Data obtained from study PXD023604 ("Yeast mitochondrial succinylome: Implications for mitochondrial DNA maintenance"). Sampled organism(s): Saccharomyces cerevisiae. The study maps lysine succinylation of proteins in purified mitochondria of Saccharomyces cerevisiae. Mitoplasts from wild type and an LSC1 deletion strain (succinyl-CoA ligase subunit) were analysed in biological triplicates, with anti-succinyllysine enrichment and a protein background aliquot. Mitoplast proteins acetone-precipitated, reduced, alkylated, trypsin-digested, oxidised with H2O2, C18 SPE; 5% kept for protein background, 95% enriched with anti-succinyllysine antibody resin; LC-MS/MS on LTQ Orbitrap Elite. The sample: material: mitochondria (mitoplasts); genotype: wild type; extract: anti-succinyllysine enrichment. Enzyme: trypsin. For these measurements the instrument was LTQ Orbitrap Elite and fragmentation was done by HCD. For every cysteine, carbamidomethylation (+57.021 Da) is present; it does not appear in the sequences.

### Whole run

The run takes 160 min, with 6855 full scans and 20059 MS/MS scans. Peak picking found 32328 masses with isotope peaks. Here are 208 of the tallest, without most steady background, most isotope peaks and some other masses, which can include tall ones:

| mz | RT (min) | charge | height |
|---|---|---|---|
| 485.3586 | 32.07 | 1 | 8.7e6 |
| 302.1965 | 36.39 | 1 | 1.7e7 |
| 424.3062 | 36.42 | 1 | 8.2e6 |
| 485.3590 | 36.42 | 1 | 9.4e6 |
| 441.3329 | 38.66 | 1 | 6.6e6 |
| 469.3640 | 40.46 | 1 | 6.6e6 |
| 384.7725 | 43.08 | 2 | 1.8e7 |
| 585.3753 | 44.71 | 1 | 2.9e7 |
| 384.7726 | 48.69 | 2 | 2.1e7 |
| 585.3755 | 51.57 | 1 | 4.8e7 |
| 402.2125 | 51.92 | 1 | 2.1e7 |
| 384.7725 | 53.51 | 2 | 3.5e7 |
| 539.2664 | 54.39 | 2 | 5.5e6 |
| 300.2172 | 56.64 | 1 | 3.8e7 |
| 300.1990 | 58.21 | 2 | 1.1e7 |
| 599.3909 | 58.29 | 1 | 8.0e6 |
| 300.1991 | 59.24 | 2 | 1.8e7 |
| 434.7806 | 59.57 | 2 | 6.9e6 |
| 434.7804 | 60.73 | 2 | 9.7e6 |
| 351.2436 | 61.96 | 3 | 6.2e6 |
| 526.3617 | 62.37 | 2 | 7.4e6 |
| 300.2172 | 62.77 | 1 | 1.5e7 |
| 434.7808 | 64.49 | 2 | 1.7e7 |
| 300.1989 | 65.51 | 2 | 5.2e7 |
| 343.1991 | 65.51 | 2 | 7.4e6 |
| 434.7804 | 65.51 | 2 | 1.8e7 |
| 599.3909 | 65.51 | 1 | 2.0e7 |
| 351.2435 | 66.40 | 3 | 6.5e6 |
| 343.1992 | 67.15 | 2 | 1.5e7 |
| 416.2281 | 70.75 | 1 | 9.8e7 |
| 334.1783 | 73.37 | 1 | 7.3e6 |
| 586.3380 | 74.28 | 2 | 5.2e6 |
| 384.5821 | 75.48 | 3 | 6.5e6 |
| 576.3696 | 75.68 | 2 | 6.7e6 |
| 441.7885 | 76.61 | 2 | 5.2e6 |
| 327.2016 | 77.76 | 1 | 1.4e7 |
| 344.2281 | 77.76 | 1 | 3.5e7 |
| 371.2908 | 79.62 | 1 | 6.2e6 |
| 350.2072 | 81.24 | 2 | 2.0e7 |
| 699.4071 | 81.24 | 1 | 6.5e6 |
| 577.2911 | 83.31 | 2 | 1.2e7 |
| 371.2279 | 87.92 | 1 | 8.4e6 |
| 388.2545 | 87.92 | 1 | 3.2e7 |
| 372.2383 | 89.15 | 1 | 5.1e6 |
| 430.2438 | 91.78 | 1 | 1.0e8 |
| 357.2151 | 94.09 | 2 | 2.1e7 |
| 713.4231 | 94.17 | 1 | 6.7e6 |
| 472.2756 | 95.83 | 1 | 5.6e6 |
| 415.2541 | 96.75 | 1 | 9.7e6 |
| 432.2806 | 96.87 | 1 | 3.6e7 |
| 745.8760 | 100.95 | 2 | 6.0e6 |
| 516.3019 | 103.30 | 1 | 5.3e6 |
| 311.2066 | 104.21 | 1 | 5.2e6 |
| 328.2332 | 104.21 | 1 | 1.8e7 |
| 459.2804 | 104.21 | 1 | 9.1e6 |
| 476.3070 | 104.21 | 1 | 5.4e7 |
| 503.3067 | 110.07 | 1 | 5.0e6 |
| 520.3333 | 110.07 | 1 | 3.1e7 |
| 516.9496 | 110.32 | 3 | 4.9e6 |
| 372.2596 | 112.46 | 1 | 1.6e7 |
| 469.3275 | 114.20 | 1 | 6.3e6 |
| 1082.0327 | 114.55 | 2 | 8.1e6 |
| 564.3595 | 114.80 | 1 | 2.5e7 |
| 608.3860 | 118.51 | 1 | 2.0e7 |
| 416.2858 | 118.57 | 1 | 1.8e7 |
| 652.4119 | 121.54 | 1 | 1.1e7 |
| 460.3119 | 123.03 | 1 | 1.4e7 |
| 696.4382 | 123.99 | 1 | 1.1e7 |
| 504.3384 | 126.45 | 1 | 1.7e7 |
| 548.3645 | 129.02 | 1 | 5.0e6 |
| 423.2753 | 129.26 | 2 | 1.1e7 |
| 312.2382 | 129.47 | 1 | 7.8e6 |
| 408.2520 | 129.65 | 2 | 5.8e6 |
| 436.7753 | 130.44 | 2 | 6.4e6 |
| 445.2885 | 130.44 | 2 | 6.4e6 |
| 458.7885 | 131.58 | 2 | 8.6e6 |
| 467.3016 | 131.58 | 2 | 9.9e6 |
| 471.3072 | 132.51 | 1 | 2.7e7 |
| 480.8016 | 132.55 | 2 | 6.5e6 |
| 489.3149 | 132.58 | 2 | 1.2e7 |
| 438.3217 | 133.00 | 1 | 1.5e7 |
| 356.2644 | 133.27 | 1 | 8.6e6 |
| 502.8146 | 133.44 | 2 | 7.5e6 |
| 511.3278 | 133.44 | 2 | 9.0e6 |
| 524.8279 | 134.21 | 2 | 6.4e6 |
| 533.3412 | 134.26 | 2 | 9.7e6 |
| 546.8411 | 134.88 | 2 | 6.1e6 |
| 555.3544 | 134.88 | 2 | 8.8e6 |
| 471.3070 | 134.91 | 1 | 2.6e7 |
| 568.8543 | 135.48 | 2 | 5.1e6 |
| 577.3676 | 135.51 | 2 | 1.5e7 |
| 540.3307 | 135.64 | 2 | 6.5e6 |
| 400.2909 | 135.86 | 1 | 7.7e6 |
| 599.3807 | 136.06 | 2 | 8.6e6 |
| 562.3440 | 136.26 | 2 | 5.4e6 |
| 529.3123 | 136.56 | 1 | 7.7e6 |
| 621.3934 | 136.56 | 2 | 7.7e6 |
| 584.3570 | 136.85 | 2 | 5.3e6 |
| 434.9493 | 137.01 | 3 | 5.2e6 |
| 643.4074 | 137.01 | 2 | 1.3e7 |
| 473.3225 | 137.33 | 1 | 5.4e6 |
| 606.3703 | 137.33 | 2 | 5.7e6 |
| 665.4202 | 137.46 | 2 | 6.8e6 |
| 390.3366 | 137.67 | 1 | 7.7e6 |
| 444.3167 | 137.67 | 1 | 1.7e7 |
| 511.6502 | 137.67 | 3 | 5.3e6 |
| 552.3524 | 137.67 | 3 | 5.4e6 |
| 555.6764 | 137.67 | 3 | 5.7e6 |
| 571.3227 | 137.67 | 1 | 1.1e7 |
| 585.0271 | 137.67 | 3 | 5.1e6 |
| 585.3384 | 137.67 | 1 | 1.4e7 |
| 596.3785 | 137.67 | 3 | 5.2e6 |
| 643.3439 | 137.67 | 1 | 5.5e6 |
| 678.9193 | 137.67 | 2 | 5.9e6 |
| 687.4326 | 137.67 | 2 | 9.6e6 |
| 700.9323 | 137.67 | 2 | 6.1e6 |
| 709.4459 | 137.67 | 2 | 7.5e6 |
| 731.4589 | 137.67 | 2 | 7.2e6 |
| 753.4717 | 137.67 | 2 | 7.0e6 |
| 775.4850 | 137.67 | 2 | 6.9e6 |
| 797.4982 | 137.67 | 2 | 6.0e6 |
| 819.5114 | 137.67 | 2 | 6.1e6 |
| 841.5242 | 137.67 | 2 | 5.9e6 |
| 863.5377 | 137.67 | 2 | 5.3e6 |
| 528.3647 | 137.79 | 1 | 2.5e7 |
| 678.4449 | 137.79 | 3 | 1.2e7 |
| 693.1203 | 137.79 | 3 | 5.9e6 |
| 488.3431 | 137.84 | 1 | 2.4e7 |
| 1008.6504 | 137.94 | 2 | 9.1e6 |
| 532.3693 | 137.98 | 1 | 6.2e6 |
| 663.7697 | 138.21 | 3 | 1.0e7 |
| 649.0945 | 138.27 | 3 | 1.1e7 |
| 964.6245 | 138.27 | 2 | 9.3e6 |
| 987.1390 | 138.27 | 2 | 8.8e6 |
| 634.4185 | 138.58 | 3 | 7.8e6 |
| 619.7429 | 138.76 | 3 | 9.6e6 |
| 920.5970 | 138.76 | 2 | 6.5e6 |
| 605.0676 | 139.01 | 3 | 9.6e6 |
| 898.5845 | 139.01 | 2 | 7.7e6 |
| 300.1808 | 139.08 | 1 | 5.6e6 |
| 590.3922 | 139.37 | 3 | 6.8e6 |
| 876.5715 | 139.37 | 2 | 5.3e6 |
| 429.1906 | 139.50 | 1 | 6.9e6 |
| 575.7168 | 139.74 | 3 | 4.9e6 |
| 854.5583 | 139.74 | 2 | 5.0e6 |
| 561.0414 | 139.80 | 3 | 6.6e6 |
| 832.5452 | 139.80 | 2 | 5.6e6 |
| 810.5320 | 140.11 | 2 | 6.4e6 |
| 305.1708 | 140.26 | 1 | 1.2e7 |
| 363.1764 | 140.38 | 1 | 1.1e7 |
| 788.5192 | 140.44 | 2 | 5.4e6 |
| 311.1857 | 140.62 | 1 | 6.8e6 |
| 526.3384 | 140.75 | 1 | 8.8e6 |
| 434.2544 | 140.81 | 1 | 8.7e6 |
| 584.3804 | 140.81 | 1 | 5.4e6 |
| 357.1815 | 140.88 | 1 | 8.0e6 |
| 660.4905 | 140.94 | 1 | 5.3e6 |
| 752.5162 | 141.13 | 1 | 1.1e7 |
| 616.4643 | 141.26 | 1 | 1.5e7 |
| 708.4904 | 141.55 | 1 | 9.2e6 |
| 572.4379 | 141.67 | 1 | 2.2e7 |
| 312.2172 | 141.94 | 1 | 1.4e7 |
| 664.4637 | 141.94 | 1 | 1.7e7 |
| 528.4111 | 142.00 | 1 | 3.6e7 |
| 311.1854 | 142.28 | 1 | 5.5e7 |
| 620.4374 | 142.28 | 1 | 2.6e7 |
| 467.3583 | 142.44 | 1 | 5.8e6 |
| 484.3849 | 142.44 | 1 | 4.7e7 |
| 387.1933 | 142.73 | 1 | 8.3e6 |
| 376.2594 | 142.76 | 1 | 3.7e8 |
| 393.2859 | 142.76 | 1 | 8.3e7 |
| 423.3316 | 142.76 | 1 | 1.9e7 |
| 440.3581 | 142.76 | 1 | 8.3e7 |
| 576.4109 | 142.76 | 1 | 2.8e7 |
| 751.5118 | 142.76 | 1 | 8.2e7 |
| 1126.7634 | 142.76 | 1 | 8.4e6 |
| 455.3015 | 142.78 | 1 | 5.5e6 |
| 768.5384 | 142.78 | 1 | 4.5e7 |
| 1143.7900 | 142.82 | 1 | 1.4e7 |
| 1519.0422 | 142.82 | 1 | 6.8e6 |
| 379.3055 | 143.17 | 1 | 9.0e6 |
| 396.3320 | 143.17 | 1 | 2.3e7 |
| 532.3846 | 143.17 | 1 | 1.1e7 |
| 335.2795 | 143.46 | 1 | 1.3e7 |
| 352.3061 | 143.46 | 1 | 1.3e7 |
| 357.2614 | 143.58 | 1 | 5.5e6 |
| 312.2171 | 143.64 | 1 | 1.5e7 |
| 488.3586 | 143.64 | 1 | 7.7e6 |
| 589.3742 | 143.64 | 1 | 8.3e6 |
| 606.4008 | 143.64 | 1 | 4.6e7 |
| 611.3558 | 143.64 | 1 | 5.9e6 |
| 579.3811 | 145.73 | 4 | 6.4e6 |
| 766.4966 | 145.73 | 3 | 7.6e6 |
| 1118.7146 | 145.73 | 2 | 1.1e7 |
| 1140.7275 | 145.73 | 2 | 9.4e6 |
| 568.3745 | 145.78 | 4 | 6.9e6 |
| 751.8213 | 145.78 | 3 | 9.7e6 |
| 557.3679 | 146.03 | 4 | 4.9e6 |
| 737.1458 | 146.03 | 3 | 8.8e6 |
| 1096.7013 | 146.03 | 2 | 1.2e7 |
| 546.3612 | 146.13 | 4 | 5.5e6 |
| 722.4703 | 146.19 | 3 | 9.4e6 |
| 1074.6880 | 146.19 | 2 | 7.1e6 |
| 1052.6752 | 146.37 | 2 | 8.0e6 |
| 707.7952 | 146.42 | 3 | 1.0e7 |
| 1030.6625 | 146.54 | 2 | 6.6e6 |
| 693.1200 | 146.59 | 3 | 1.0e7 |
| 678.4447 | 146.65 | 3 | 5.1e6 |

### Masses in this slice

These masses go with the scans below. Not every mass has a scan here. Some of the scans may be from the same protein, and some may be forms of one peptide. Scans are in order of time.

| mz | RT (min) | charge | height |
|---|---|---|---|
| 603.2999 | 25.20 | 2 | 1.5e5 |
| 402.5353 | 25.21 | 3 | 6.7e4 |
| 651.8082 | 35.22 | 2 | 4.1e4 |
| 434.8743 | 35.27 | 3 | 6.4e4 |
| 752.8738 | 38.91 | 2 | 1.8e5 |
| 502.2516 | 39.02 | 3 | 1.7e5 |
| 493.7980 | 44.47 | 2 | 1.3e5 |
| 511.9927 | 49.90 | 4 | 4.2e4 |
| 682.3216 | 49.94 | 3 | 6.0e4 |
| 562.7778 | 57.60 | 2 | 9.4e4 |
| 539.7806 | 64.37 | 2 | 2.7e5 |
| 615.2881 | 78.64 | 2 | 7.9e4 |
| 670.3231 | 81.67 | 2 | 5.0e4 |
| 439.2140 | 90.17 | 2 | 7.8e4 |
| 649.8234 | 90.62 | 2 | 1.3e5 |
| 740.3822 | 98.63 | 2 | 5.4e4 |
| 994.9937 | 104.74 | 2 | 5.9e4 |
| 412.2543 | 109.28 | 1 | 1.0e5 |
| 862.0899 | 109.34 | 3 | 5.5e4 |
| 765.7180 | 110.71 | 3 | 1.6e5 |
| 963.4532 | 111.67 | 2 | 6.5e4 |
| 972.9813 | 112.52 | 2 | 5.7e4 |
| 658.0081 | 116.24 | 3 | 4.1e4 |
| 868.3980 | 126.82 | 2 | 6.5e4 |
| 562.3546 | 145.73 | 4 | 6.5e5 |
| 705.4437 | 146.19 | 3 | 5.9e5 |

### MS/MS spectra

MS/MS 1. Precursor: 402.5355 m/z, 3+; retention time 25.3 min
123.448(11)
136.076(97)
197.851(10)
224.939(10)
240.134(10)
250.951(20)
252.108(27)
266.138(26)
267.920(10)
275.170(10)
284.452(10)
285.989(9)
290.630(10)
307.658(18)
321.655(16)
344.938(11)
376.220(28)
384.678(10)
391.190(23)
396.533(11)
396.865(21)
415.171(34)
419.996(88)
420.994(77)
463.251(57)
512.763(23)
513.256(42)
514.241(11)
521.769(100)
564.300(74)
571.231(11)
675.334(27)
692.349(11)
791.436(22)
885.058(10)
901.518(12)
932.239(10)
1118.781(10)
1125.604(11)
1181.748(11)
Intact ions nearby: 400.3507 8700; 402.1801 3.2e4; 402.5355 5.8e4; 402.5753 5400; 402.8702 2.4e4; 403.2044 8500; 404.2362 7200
Explained peaks: 136.08 (imm Y) | 252.11 (int NH) | 275.17 (y2) | 321.66 (b5^2+) | 376.22 (y3) | 396.53 (precursor-H2O^3+) | 396.87 (precursor-NH3^3+) | 415.17 (b3) | 463.25 (y4) | 512.76 (y9-H2O^2+) | 513.26 (y9-NH3^2+) | 514.24 (b4) | 521.77 (y9^2+) | 564.30 (y5) | 675.33 (y6-NH3) | 692.35 (y6) | 791.44 (y7)
Proposed sequence: YNHVQTSTQK
Chance of being right: 99%
From: Protein MRH1 (MRH1, Q12117) (or a close relative)

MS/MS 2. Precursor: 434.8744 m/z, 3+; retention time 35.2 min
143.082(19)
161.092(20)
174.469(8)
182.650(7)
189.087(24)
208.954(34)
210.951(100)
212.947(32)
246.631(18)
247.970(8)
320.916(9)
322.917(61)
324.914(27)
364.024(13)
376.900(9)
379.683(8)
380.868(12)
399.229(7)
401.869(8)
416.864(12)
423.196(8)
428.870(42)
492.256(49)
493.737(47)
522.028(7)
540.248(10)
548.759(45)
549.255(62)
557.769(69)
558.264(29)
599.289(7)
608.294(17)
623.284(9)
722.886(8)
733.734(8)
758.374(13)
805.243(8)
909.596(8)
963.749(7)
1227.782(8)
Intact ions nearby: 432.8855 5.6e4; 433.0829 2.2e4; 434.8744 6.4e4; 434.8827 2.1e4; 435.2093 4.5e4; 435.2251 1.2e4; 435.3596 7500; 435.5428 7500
Explained peaks: 161.09 (a2) | 189.09 (b2) | 246.63 (y4^2+) | 379.68 (y6^2+) | 428.87 (precursor-H2O^3+) | 492.26 (y4) | 493.74 (y7^2+) | 548.76 (y8-H2O^2+) | 549.26 (y8-NH3^2+) | 557.77 (y8^2+) | 599.29 (y9-H2O^2+) | 608.29 (y9^2+)
Proposed sequence: STQK[+100.0160]EHPGYR
Chance of being right: 90%
From: Protein MRH1 (MRH1, Q12117) (or a close relative)

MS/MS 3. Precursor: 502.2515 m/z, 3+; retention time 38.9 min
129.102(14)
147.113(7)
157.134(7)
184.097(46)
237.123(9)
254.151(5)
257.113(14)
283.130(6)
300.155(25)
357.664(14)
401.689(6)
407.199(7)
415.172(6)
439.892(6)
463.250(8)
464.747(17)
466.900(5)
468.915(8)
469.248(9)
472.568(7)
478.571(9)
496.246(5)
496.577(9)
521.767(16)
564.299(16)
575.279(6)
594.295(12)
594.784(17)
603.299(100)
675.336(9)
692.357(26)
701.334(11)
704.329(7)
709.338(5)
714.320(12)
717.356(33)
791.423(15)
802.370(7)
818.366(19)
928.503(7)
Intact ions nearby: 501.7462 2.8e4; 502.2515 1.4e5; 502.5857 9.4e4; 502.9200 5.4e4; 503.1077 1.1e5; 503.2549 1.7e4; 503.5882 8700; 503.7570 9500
Compared with scan 1, this peptide measures about 299.15 Da heavier. Shared peaks include scan 1's y4, y5, y6, y7 and y9^2+. Moved by the same mass: scan 1's b3 to 714.32 (b5 here).
Explained peaks: 129.10 (y1-H2O) | 147.11 (y1) | 283.13 (b2-NH3) | 300.16 (b2) | 357.66 (b5^2+) | 407.20 (b6^2+) | 415.17 (int YNH) | 463.25 (y4) | 464.75 (y8^2+) | 478.57 (y11^3+) | 496.25 (precursor-H2O^3+) | 496.58 (precursor-NH3^3+) | 521.77 (y9^2+) | 564.30 (y5) | 594.30 (y10-H2O^2+) | 594.78 (y10-NH3^2+) | 603.30 (y10^2+) | 675.34 (y6-NH3) | 692.36 (y6) | 714.32 (b5) | 717.36 (y11^2+) | 791.42 (y7)
Proposed sequence: AK[+100.0160]YNHVQTSTQK
Chance of being right: 99%
From: Protein MRH1 (MRH1, Q12117) (or a close relative)

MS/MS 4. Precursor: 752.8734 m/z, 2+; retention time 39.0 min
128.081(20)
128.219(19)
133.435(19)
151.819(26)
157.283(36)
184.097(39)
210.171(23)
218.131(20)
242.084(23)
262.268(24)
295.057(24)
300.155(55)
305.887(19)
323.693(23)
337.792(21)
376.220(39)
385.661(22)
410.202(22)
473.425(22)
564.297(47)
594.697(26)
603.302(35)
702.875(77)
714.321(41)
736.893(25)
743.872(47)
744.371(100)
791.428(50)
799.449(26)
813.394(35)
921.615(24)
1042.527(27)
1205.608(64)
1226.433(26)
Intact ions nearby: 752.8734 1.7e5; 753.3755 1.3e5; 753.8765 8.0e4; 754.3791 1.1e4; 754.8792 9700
The same neutral mass as scan 3, in a different charge state and at about the same time. Recurring here: that scan's b2, b5, y5, y7 and y10^2+.
Explained peaks: 300.16 (b2) | 376.22 (y3) | 564.30 (y5) | 603.30 (y10^2+) | 714.32 (b5) | 743.87 (precursor-H2O^2+) | 744.37 (precursor-NH3^2+) | 791.43 (y7) | 813.39 (b6) | 1042.53 (y9) | 1205.61 (y10)
Proposed sequence: AK[+100.0160]YNHVQTSTQK
Chance of being right: 99%
From: Protein MRH1 (MRH1, Q12117) (or a close relative)

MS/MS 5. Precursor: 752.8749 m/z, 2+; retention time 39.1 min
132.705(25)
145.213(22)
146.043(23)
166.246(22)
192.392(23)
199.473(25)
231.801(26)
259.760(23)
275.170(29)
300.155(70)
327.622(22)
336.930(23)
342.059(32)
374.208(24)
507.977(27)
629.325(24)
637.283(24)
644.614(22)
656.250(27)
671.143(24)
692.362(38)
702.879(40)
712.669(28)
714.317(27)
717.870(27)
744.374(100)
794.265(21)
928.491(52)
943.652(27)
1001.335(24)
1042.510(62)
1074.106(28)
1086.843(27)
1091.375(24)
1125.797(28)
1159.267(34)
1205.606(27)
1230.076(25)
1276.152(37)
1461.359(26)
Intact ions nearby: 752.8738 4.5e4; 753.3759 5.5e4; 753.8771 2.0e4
The same neutral mass as scan 3, at another charge and at about the same time. Shared peaks include that scan's b2, b5 and y6.
Explained peaks: 275.17 (y2) | 300.16 (b2) | 692.36 (y6) | 714.32 (b5) | 744.37 (precursor-NH3^2+) | 928.49 (y8) | 1042.51 (b8) | 1205.61 (y10)
Proposed sequence: AK[+100.0160]YNHVQTSTQK
Chance of being right: 99%
From: Protein MRH1 (MRH1, Q12117) (or a close relative)

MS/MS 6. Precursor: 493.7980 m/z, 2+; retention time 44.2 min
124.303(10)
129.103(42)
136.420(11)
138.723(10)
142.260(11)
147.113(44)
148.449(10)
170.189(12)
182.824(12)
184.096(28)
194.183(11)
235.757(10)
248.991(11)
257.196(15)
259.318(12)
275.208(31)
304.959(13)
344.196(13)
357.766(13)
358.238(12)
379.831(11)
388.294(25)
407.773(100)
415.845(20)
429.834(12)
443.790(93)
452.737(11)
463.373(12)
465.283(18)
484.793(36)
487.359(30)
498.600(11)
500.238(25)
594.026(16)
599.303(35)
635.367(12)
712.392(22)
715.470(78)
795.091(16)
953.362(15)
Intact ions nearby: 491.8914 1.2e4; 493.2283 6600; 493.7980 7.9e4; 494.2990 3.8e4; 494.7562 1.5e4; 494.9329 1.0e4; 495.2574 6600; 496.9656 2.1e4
Explained peaks: 129.10 (y1-H2O) | 147.11 (y1) | 257.20 (y2-H2O) | 275.21 (y2) | 358.24 (y5^2+) | 388.29 (y3) | 407.77 (y6^2+) | 465.28 (y7^2+) | 484.79 (precursor-H2O^2+) | 487.36 (y4) | 500.24 (b4) | 599.30 (b5) | 712.39 (b6) | 715.47 (y5)
Proposed sequence: GDVK[+100.0160]VLKK
Chance of being right: 99%
From: Mitochondrial import inner membrane translocase subunit TIM44 (TIM44, Q01852)

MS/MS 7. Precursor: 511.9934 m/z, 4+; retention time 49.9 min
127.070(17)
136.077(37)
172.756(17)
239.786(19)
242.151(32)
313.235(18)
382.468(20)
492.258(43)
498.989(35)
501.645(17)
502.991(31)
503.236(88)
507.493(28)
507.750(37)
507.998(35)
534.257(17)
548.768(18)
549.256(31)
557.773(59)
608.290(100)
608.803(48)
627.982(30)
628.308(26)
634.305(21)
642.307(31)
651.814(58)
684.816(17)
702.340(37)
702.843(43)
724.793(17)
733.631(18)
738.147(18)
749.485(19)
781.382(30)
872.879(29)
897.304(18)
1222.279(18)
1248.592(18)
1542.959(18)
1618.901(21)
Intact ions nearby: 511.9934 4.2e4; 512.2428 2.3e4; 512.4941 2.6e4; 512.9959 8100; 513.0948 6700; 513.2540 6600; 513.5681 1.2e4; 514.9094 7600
Explained peaks: 136.08 (imm Y) | 492.26 (y4) | 507.49 (precursor-H2O^4+) | 548.77 (y8-H2O^2+) | 549.26 (y8-NH3^2+) | 557.77 (y8^2+) | 642.31 (b5) | 651.81 (y10^2+) | 702.34 (y11^2+) | 702.84 (y11^2+ isotope)
Proposed sequence: YNHVQTSTQK[+100.0160]EHPGYR
Chance of being right: 90%
From: Protein MRH1 (MRH1, Q12117) (or a close relative)

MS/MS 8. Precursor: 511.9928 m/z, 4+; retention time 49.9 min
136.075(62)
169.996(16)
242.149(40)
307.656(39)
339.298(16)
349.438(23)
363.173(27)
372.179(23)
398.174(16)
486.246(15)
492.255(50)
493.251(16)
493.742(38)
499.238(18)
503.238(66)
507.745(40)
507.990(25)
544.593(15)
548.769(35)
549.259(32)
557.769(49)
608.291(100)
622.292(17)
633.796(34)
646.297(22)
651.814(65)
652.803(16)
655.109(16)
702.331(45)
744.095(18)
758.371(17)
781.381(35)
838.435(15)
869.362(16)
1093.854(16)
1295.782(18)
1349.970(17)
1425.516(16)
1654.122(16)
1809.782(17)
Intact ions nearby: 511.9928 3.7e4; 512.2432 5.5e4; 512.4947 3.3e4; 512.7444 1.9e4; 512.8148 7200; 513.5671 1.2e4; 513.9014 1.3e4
The same precursor as scan 7 and at about the same time. Shared peaks include that scan's y4, y8^2+, y10^2+ and y11^2+.
Explained peaks: 136.08 (imm Y) | 363.17 (b6-H2O^2+) | 372.18 (b6^2+) | 492.26 (y4) | 493.74 (y7^2+) | 507.75 (precursor-NH3^4+) | 548.77 (y8-H2O^2+) | 549.26 (y8-NH3^2+) | 557.77 (y8^2+) | 608.29 (y9^2+) | 651.81 (y10^2+) | 702.33 (y11^2+) | 758.37 (y6)
Proposed sequence: YNHVQTSTQK[+100.0160]EHPGYR
Chance of being right: 90%
From: Protein MRH1 (MRH1, Q12117) (or a close relative)

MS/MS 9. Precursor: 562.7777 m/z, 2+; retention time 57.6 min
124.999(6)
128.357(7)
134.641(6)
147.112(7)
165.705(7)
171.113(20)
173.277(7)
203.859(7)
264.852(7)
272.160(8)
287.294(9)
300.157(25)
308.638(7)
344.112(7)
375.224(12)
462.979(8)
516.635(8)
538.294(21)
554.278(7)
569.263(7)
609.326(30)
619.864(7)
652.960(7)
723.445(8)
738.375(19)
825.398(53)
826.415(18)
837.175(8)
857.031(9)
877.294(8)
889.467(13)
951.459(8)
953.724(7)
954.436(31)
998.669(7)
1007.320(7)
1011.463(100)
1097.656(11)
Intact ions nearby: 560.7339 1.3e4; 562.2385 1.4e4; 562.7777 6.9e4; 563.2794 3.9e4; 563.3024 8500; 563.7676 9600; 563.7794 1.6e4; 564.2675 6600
Explained peaks: 147.11 (y1) | 171.11 (b2) | 272.16 (a3) | 300.16 (b3) | 375.22 (y2) | 538.29 (y3) | 569.26 (b6-H2O) | 609.33 (y4) | 738.38 (y5) | 825.40 (y6) | 954.44 (y7) | 1011.46 (y8)
Proposed sequence: LGESEAYK[+100.0160]K
Chance of being right: 85%
Other candidates: LGESEAYKK[+100.0160] (10%)
From: Mitochondrial import inner membrane translocase subunit TIM44 (TIM44, Q01852)

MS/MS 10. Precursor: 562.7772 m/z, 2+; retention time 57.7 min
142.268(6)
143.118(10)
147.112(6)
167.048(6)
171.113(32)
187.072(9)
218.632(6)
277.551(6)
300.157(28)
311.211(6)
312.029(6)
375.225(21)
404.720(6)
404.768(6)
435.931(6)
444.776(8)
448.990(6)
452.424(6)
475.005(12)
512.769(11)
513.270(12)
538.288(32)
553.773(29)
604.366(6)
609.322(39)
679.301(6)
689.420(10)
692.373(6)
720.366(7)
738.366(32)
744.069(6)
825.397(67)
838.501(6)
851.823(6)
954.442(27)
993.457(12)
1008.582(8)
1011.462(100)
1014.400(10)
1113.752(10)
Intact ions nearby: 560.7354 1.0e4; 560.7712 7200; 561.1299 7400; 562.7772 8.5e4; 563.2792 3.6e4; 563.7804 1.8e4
Same precursor as scan 9 and at about the same time. The peaks in common include scan 9's y1, y2, y3, y4, y5, y6, y7 and y8.
Explained peaks: 143.12 (a2) | 147.11 (y1) | 171.11 (b2) | 187.07 (int GE) | 300.16 (b3) | 375.23 (y2) | 538.29 (y3) | 553.77 (precursor-H2O^2+) | 609.32 (y4) | 720.37 (y5-H2O) | 738.37 (y5) | 825.40 (y6) | 954.44 (y7) | 993.46 (y8-H2O) | 1011.46 (y8)
Proposed sequence: LGESEAYK[+100.0160]K
Chance of being right: 80%
Other candidates: LGESEAYKK[+100.0160] (15%)
From: Mitochondrial import inner membrane translocase subunit TIM44 (TIM44, Q01852)

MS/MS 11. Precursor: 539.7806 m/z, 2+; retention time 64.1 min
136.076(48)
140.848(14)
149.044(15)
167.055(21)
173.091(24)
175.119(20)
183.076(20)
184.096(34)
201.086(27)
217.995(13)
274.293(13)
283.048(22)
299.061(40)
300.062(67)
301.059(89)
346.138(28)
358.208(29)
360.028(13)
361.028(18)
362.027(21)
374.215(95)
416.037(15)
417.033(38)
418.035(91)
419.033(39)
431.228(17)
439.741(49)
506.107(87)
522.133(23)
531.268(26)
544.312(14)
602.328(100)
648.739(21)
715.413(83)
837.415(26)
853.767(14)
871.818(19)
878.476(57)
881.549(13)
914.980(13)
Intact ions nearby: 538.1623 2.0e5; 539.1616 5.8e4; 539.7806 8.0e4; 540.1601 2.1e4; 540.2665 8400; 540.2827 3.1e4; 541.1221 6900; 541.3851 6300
Explained peaks: 136.08 (imm Y) | 173.09 (a2) | 175.12 (y1) | 183.08 (b2-H2O) | 201.09 (b2) | 346.14 (b3-H2O) | 358.21 (y5^2+) | 374.22 (y3) | 431.23 (y6-NH3^2+) | 439.74 (y6^2+) | 531.27 (precursor-NH3^2+) | 602.33 (y4) | 715.41 (y5) | 878.48 (y6)
Proposed sequence: EAYLK[+100.0160]AQR
Chance of being right: 99%
From: Mitochondrial import inner membrane translocase subunit TIM44 (TIM44, Q01852)

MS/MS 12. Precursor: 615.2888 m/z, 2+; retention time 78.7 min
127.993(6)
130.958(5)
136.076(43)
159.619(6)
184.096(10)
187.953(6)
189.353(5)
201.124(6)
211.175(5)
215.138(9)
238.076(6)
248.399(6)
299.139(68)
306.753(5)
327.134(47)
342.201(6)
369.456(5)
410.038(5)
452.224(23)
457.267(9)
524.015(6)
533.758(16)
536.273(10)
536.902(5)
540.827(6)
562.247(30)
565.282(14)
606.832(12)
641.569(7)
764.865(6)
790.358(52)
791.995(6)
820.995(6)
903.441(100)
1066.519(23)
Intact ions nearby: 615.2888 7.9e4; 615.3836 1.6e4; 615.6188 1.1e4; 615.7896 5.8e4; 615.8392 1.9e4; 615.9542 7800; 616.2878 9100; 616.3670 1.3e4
Explained peaks: 136.08 (imm Y) | 299.14 (a2) | 327.13 (b2) | 342.20 (int LK[+100.0160]) | 452.22 (y6^2+) | 533.76 (y7^2+) | 562.25 (y4) | 790.36 (y5) | 903.44 (y6)
Proposed sequence: YYLK[+100.0160]EEER
Chance of being right: 99%
From: Large ribosomal subunit protein bL27m (MRP7, P12687)

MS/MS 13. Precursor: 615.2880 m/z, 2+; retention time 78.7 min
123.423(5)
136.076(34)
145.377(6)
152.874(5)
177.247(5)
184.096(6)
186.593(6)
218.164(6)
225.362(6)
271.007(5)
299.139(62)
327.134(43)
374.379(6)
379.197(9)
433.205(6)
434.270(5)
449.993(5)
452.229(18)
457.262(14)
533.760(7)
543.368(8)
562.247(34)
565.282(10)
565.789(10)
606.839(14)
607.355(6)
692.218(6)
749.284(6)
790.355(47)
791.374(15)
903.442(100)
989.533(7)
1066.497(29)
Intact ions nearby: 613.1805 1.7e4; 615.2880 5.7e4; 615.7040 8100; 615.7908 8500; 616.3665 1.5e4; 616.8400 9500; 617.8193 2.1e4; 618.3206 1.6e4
The same precursor as scan 12 and at about the same time. Shared peaks include that scan's b2, y4, y5, y6, y6^2+ and y7^2+.
Explained peaks: 136.08 (imm Y) | 299.14 (a2) | 327.13 (b2) | 433.21 (y3) | 452.23 (y6^2+) | 533.76 (y7^2+) | 562.25 (y4) | 790.36 (y5) | 903.44 (y6) | 1066.50 (y7)
Proposed sequence: YYLK[+100.0160]EEER
Chance of being right: 99%
From: Large ribosomal subunit protein bL27m (MRP7, P12687)

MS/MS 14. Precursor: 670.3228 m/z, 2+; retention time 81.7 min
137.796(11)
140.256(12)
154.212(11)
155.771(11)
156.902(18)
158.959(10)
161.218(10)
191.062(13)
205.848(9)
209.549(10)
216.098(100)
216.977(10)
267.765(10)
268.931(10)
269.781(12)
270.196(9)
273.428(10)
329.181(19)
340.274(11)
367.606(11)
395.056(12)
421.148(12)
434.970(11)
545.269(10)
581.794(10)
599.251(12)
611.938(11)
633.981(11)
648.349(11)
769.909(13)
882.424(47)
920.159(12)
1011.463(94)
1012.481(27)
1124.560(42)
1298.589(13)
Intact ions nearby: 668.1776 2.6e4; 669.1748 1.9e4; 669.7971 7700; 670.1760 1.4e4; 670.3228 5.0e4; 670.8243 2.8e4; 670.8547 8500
Explained peaks: 216.10 (b2) | 329.18 (b3) | 882.42 (y7) | 1011.46 (y8) | 1124.56 (y9)
Proposed sequence: TNIESKESFGK[+100.0160]
Chance of being right: 20%
Other candidates: TNIESK[+100.0160]ESFGK (20%)
From: Mitochondrial import inner membrane translocase subunit TIM44 (TIM44, Q01852), if the peptide is right

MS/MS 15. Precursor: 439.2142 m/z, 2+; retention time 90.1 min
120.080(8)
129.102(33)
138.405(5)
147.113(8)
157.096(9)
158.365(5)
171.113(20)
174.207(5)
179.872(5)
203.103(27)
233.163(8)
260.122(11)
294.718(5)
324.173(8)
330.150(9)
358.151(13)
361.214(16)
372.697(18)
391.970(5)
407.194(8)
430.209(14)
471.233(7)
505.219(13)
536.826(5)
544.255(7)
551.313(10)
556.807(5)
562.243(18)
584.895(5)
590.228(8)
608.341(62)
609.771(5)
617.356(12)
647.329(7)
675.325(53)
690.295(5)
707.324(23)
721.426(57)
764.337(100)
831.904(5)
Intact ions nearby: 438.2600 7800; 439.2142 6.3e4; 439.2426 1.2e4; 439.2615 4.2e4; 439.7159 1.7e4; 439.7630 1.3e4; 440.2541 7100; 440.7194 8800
Explained peaks: 120.08 (imm F) | 171.11 (b2) | 203.10 (y2) | 260.12 (y3) | 358.15 (int GYH) | 407.19 (y4) | 430.21 (precursor-H2O^2+) | 471.23 (b4) | 505.22 (int GYHF) | 544.26 (y5) | 647.33 (a6) | 675.33 (b6) | 707.32 (y6) | 764.34 (y7)
Proposed sequence: LGYHFGPS
Chance of being right: 99%
From: Protein MRH1 (MRH1, Q12117)

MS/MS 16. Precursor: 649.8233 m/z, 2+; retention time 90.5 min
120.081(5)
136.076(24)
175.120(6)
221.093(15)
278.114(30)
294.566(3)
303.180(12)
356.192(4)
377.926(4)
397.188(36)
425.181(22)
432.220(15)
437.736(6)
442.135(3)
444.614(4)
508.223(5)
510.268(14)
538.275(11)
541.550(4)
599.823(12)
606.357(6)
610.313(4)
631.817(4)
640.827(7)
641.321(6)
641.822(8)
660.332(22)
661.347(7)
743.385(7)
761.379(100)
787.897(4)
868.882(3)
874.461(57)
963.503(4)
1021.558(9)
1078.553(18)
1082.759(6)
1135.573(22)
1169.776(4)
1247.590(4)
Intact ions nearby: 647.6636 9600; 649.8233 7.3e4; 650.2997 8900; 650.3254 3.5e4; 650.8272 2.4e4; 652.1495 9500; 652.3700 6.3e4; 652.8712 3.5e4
Explained peaks: 120.08 (imm F) | 136.08 (imm Y) | 175.12 (y1) | 221.09 (b2) | 278.11 (b3) | 303.18 (y2) | 397.19 (a4) | 425.18 (b4) | 432.22 (y3) | 437.74 (y6^2+) | 660.33 (y4) | 761.38 (y5) | 874.46 (y6) | 1078.55 (y8) | 1135.57 (y9)
Proposed sequence: YGGFITK[+100.0160]EQR
Chance of being right: 99%
From: Mitochondrial import inner membrane translocase subunit TIM44 (TIM44, Q01852)

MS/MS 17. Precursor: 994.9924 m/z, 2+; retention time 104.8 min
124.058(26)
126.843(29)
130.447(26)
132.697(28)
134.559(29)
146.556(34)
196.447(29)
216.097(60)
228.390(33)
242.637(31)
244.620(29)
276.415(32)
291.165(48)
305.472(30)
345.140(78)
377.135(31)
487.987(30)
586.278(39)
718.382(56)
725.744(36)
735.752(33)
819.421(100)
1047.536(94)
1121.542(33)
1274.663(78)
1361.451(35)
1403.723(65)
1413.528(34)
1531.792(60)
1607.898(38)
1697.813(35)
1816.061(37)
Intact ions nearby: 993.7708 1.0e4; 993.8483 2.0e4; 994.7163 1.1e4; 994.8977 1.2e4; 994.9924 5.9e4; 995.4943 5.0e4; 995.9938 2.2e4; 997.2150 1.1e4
Explained peaks: 216.10 (b2) | 291.17 (y3) | 345.14 (b3) | 586.28 (b5) | 718.38 (y7) | 819.42 (y8) | 1047.54 (y9) | 1274.66 (y11) | 1403.72 (y12)
Proposed sequence: SQELQENIK[+100.0160]TLQDASGK
Chance of being right: 99%
From: Mitochondrial import inner membrane translocase subunit TIM44 (TIM44, Q01852)

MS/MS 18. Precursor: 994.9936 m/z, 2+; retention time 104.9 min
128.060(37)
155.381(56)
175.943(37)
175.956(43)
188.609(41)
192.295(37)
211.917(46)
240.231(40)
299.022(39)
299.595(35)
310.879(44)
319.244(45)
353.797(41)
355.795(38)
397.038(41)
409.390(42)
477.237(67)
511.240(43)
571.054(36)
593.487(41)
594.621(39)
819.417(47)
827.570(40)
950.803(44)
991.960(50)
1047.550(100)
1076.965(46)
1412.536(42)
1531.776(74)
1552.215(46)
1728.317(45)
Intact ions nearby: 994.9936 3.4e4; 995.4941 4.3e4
Explained peaks: 477.24 (y5) | 819.42 (y8) | 1047.55 (y9) | 1531.78 (y13)
Proposed sequence: SQELQENIK[+100.0160]TLQDASGK
Chance of being right: 85%
From: Mitochondrial import inner membrane translocase subunit TIM44 (TIM44, Q01852)

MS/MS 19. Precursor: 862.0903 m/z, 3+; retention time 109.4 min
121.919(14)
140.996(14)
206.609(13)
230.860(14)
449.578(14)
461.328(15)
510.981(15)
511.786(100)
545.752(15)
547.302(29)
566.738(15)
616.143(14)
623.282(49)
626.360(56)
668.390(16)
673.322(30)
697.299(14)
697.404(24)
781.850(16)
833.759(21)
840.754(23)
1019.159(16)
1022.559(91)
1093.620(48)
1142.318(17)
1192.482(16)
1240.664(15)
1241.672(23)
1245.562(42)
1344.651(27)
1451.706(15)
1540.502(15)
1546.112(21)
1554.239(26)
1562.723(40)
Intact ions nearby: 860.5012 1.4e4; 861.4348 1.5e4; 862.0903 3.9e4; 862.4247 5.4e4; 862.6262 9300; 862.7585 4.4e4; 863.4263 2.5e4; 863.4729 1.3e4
Explained peaks: 511.79 (y9^2+) | 547.30 (y10^2+) | 623.28 (b12^2+) | 626.36 (y6) | 697.40 (y7) | 781.85 (b15^2+) | 840.75 (precursor-CH4SO^3+) | 1022.56 (y9) | 1093.62 (y10) | 1245.56 (b12) | 1562.72 (b15)
Proposed sequence: LGYHFGPSDAEAVM[+15.9949]APK[+100.0160]APVASPR
Chance of being right: 40%
From: Protein MRH1 (MRH1, Q12117), if the peptide is right

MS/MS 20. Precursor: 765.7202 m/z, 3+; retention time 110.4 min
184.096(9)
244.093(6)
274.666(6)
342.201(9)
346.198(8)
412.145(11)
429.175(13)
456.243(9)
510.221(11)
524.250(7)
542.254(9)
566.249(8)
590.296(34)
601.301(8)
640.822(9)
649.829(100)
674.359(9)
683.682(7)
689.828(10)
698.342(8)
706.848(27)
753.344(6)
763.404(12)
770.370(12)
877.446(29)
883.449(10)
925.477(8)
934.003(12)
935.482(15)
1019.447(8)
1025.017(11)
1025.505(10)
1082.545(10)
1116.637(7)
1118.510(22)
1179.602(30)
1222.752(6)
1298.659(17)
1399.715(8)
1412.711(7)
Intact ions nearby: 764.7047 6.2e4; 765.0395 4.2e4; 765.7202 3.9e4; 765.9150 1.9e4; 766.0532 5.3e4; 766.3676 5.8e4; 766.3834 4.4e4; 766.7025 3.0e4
Explained peaks: 244.09 (int NE) | 342.20 (int IK[+100.0160]) | 412.15 (b5-NH3) | 429.18 (b5) | 456.24 (int K[+100.0160]IN) | 524.25 (b6-H2O) | 542.25 (b6) | 601.30 (y11^2+) | 640.82 (y12-H2O^2+) | 649.83 (y12^2+) | 698.34 (y13-NH3^2+) | 706.85 (y13^2+) | 753.34 (b7-NH3) | 763.40 (y14^2+) | 770.37 (b7) | 877.45 (y15^2+) | 883.45 (b8) | 925.48 (y16-NH3^2+) | 934.00 (y16^2+) | 1025.02 (y18-H2O^2+) | 1025.51 (y18-NH3^2+) | 1082.55 (y19-NH3^2+) | 1298.66 (y12) | 1412.71 (y13)
Proposed sequence: GGNEAIK[+100.0160]INPPTGADFHITSR
Chance of being right: 90%
From: Protein MRH1 (MRH1, Q12117) (or a close relative)

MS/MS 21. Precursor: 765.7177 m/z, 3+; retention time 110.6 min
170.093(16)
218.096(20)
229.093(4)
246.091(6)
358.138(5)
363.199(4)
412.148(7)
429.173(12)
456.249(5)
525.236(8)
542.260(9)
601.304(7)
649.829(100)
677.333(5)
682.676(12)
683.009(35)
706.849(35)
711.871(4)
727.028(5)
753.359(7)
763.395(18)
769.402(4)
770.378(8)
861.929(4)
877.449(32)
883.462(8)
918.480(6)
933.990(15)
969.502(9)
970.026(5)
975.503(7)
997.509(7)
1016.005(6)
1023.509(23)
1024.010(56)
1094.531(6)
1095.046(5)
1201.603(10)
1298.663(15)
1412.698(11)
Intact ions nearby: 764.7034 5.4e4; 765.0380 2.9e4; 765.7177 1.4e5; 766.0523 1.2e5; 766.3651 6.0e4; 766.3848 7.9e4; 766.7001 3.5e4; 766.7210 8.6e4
Same precursor as scan 20 and at about the same time. Shared peaks include scan 20's y11^2+, y12, y12^2+, y13, y13^2+, y14^2+, y15^2+ and y16^2+.
Explained peaks: 229.09 (b3) | 358.14 (b4) | 363.20 (y3) | 412.15 (b5-NH3) | 429.17 (b5) | 456.25 (int K[+100.0160]IN) | 525.24 (b6-NH3) | 542.26 (b6) | 601.30 (y11^2+) | 649.83 (y12^2+) | 706.85 (y13^2+) | 763.40 (y14^2+) | 770.38 (b7) | 877.45 (y15^2+) | 883.46 (b8) | 933.99 (y16^2+) | 969.50 (y17^2+) | 997.51 (b9) | 1094.53 (b10) | 1201.60 (y11) | 1298.66 (y12) | 1412.70 (y13)
Proposed sequence: GGNEAIK[+100.0160]INPPTGADFHITSR
Chance of being right: 90%
From: Protein MRH1 (MRH1, Q12117) (or a close relative)

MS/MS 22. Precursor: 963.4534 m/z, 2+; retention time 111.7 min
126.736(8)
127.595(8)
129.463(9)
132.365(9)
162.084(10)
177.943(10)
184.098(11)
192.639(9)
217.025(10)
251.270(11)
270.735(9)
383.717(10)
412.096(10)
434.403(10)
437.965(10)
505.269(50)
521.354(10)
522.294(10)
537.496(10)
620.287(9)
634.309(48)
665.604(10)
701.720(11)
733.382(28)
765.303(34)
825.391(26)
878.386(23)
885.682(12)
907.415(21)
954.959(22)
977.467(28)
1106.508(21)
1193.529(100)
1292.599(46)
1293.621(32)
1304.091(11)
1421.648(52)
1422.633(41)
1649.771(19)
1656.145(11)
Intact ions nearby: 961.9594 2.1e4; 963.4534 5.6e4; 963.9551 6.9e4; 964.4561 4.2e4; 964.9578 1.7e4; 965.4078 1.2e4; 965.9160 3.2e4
Explained peaks: 505.27 (b3) | 634.31 (b4) | 733.38 (b5) | 765.30 (y7) | 825.39 (y14^2+) | 878.39 (y8) | 954.96 (precursor-NH3^2+) | 977.47 (y9) | 1106.51 (y10) | 1193.53 (y11) | 1292.60 (y12) | 1421.65 (y13) | 1649.77 (y14)
Proposed sequence: IYK[+100.0160]EVSEVIDDGESSR
Chance of being right: 99%
From: Mitochondrial import inner membrane translocase subunit TIM44 (TIM44, Q01852)

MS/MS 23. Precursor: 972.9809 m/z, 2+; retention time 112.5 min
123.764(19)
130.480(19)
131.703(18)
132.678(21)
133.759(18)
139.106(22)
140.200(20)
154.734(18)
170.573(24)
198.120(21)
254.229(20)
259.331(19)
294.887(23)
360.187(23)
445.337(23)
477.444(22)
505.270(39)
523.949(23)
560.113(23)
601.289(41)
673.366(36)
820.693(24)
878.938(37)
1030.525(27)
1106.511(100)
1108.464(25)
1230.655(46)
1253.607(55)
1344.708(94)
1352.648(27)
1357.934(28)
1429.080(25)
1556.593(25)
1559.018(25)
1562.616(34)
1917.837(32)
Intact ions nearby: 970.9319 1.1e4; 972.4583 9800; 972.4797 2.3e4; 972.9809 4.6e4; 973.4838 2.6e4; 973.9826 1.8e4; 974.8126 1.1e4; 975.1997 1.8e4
Explained peaks: 505.27 (b3) | 673.37 (b5-H2O) | 1106.51 (y10) | 1253.61 (y11) | 1352.65 (y12)
Proposed sequence: YLK[+100.0160]SVFPETDSTVETK at M+1
Chance of being right: 40%
From: Large ribosomal subunit protein bL27m (MRP7, P12687), if the peptide is right

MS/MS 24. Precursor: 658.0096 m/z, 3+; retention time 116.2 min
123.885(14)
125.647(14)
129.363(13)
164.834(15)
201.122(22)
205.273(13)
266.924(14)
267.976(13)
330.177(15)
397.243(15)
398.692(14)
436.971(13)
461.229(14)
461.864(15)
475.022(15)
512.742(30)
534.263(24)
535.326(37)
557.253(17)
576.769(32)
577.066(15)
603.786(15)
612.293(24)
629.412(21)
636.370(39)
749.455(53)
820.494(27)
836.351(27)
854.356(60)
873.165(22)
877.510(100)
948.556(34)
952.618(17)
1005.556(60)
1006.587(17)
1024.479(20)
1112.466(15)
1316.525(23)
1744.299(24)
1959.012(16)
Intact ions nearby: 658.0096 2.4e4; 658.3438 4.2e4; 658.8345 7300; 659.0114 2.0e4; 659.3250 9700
Explained peaks: 201.12 (int SI) | 512.74 (b10^2+) | 535.33 (y5) | 576.77 (b12^2+) | 612.29 (b13^2+) | 636.37 (y6) | 749.46 (y7) | 820.49 (y8) | 836.35 (b8-H2O) | 854.36 (b8) | 877.51 (y9) | 948.56 (y10) | 1005.56 (y11) | 1024.48 (b10)
Proposed sequence: GK[+100.0160]HDTAGSIGAGALTGALFK
Chance of being right: 90%
From: Mitochondrial import inner membrane translocase subunit TIM23 (TIM23, P32897)

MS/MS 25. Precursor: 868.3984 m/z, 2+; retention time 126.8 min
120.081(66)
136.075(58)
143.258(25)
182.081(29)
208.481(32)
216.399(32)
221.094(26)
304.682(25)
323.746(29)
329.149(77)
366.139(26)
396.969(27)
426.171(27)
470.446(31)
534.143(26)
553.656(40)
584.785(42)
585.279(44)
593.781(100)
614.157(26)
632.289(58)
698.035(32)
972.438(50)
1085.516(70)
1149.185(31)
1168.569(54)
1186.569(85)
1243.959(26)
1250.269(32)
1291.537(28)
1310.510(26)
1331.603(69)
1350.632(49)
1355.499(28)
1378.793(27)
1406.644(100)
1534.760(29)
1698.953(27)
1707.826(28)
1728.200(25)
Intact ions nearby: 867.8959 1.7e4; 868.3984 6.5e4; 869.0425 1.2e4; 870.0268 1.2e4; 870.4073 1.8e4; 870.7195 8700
Explained peaks: none made
Proposed sequence: unidentified

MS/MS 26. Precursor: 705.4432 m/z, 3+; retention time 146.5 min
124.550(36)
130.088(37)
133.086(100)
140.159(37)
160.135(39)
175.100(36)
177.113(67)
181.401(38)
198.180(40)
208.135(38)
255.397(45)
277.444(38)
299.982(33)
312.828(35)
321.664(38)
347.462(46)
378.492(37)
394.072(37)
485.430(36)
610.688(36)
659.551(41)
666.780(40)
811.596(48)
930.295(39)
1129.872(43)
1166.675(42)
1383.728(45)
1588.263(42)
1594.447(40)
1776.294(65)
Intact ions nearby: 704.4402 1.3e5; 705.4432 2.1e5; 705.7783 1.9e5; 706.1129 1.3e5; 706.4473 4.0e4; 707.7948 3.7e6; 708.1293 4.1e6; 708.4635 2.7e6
Explained peaks: none made
Proposed sequence: unassigned

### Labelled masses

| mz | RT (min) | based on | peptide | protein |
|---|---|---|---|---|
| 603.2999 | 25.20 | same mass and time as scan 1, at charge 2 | YNHVQTSTQK | MRH1 (or a close relative) |
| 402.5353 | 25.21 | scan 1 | YNHVQTSTQK | MRH1 (or a close relative) |
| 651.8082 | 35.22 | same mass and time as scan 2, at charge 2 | STQK[+100.0160]EHPGYR | MRH1 (or a close relative) |
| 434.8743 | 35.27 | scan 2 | STQK[+100.0160]EHPGYR | MRH1 (or a close relative) |
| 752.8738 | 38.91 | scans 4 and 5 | AK[+100.0160]YNHVQTSTQK | MRH1 (or a close relative) |
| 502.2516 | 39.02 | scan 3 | AK[+100.0160]YNHVQTSTQK | MRH1 (or a close relative) |
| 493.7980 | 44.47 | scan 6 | GDVK[+100.0160]VLKK | TIM44 |
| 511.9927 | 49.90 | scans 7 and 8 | YNHVQTSTQK[+100.0160]EHPGYR | MRH1 (or a close relative) |
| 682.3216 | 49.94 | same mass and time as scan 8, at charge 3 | YNHVQTSTQK[+100.0160]EHPGYR | MRH1 (or a close relative) |
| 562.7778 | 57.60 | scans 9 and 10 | LGESEAYK[+100.0160]K (site uncertain) | TIM44 |
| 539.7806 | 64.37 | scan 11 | EAYLK[+100.0160]AQR | TIM44 |
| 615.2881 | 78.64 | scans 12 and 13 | YYLK[+100.0160]EEER | MRP7 |
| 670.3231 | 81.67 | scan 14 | TNIESKESFGK[+100.0160] (only a guess) | TIM44, if the peptide is right |
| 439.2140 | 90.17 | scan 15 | LGYHFGPS | MRH1 |
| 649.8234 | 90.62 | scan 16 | YGGFITK[+100.0160]EQR | TIM44 |
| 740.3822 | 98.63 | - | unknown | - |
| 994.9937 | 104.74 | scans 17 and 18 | SQELQENIK[+100.0160]TLQDASGK | TIM44 |
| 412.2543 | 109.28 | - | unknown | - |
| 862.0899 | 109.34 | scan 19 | LGYHFGPSDAEAVM[+15.9949]APK[+100.0160]APVASPR (only a guess) | MRH1, if the peptide is right |
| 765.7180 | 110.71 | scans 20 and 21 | GGNEAIK[+100.0160]INPPTGADFHITSR | MRH1 (or a close relative) |
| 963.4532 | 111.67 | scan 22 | IYK[+100.0160]EVSEVIDDGESSR | TIM44 |
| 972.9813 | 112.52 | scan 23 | YLK[+100.0160]SVFPETDSTVETK at M+1 (only a guess) | MRP7, if the peptide is right |
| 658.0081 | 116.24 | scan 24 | GK[+100.0160]HDTAGSIGAGALTGALFK | TIM23 |
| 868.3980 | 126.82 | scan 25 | unknown | - |
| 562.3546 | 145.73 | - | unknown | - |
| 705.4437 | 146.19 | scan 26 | likely an ethoxylated polymer, one of a series 44.026 Da apart in neutral mass | - |

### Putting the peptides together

- Scans 1, 2, 3, 4, 5, 7, 8, 15, 20 and 21: 6 peptides of Protein MRH1 (MRH1, Q12117). These scans cover residues 11-31, 93-110 and 268-275 of its 320 residues. 5 of the peptides could also come from a close relative. Scan 19 may belong here too.
- Scans 6, 9, 10, 11, 16, 17, 18 and 22: 6 peptides of Mitochondrial import inner membrane translocase subunit TIM44 (TIM44, Q01852). These scans cover residues 65-90, 93-100, 155-180 and 308-315 of its 431 residues. Scan 14 may belong here too.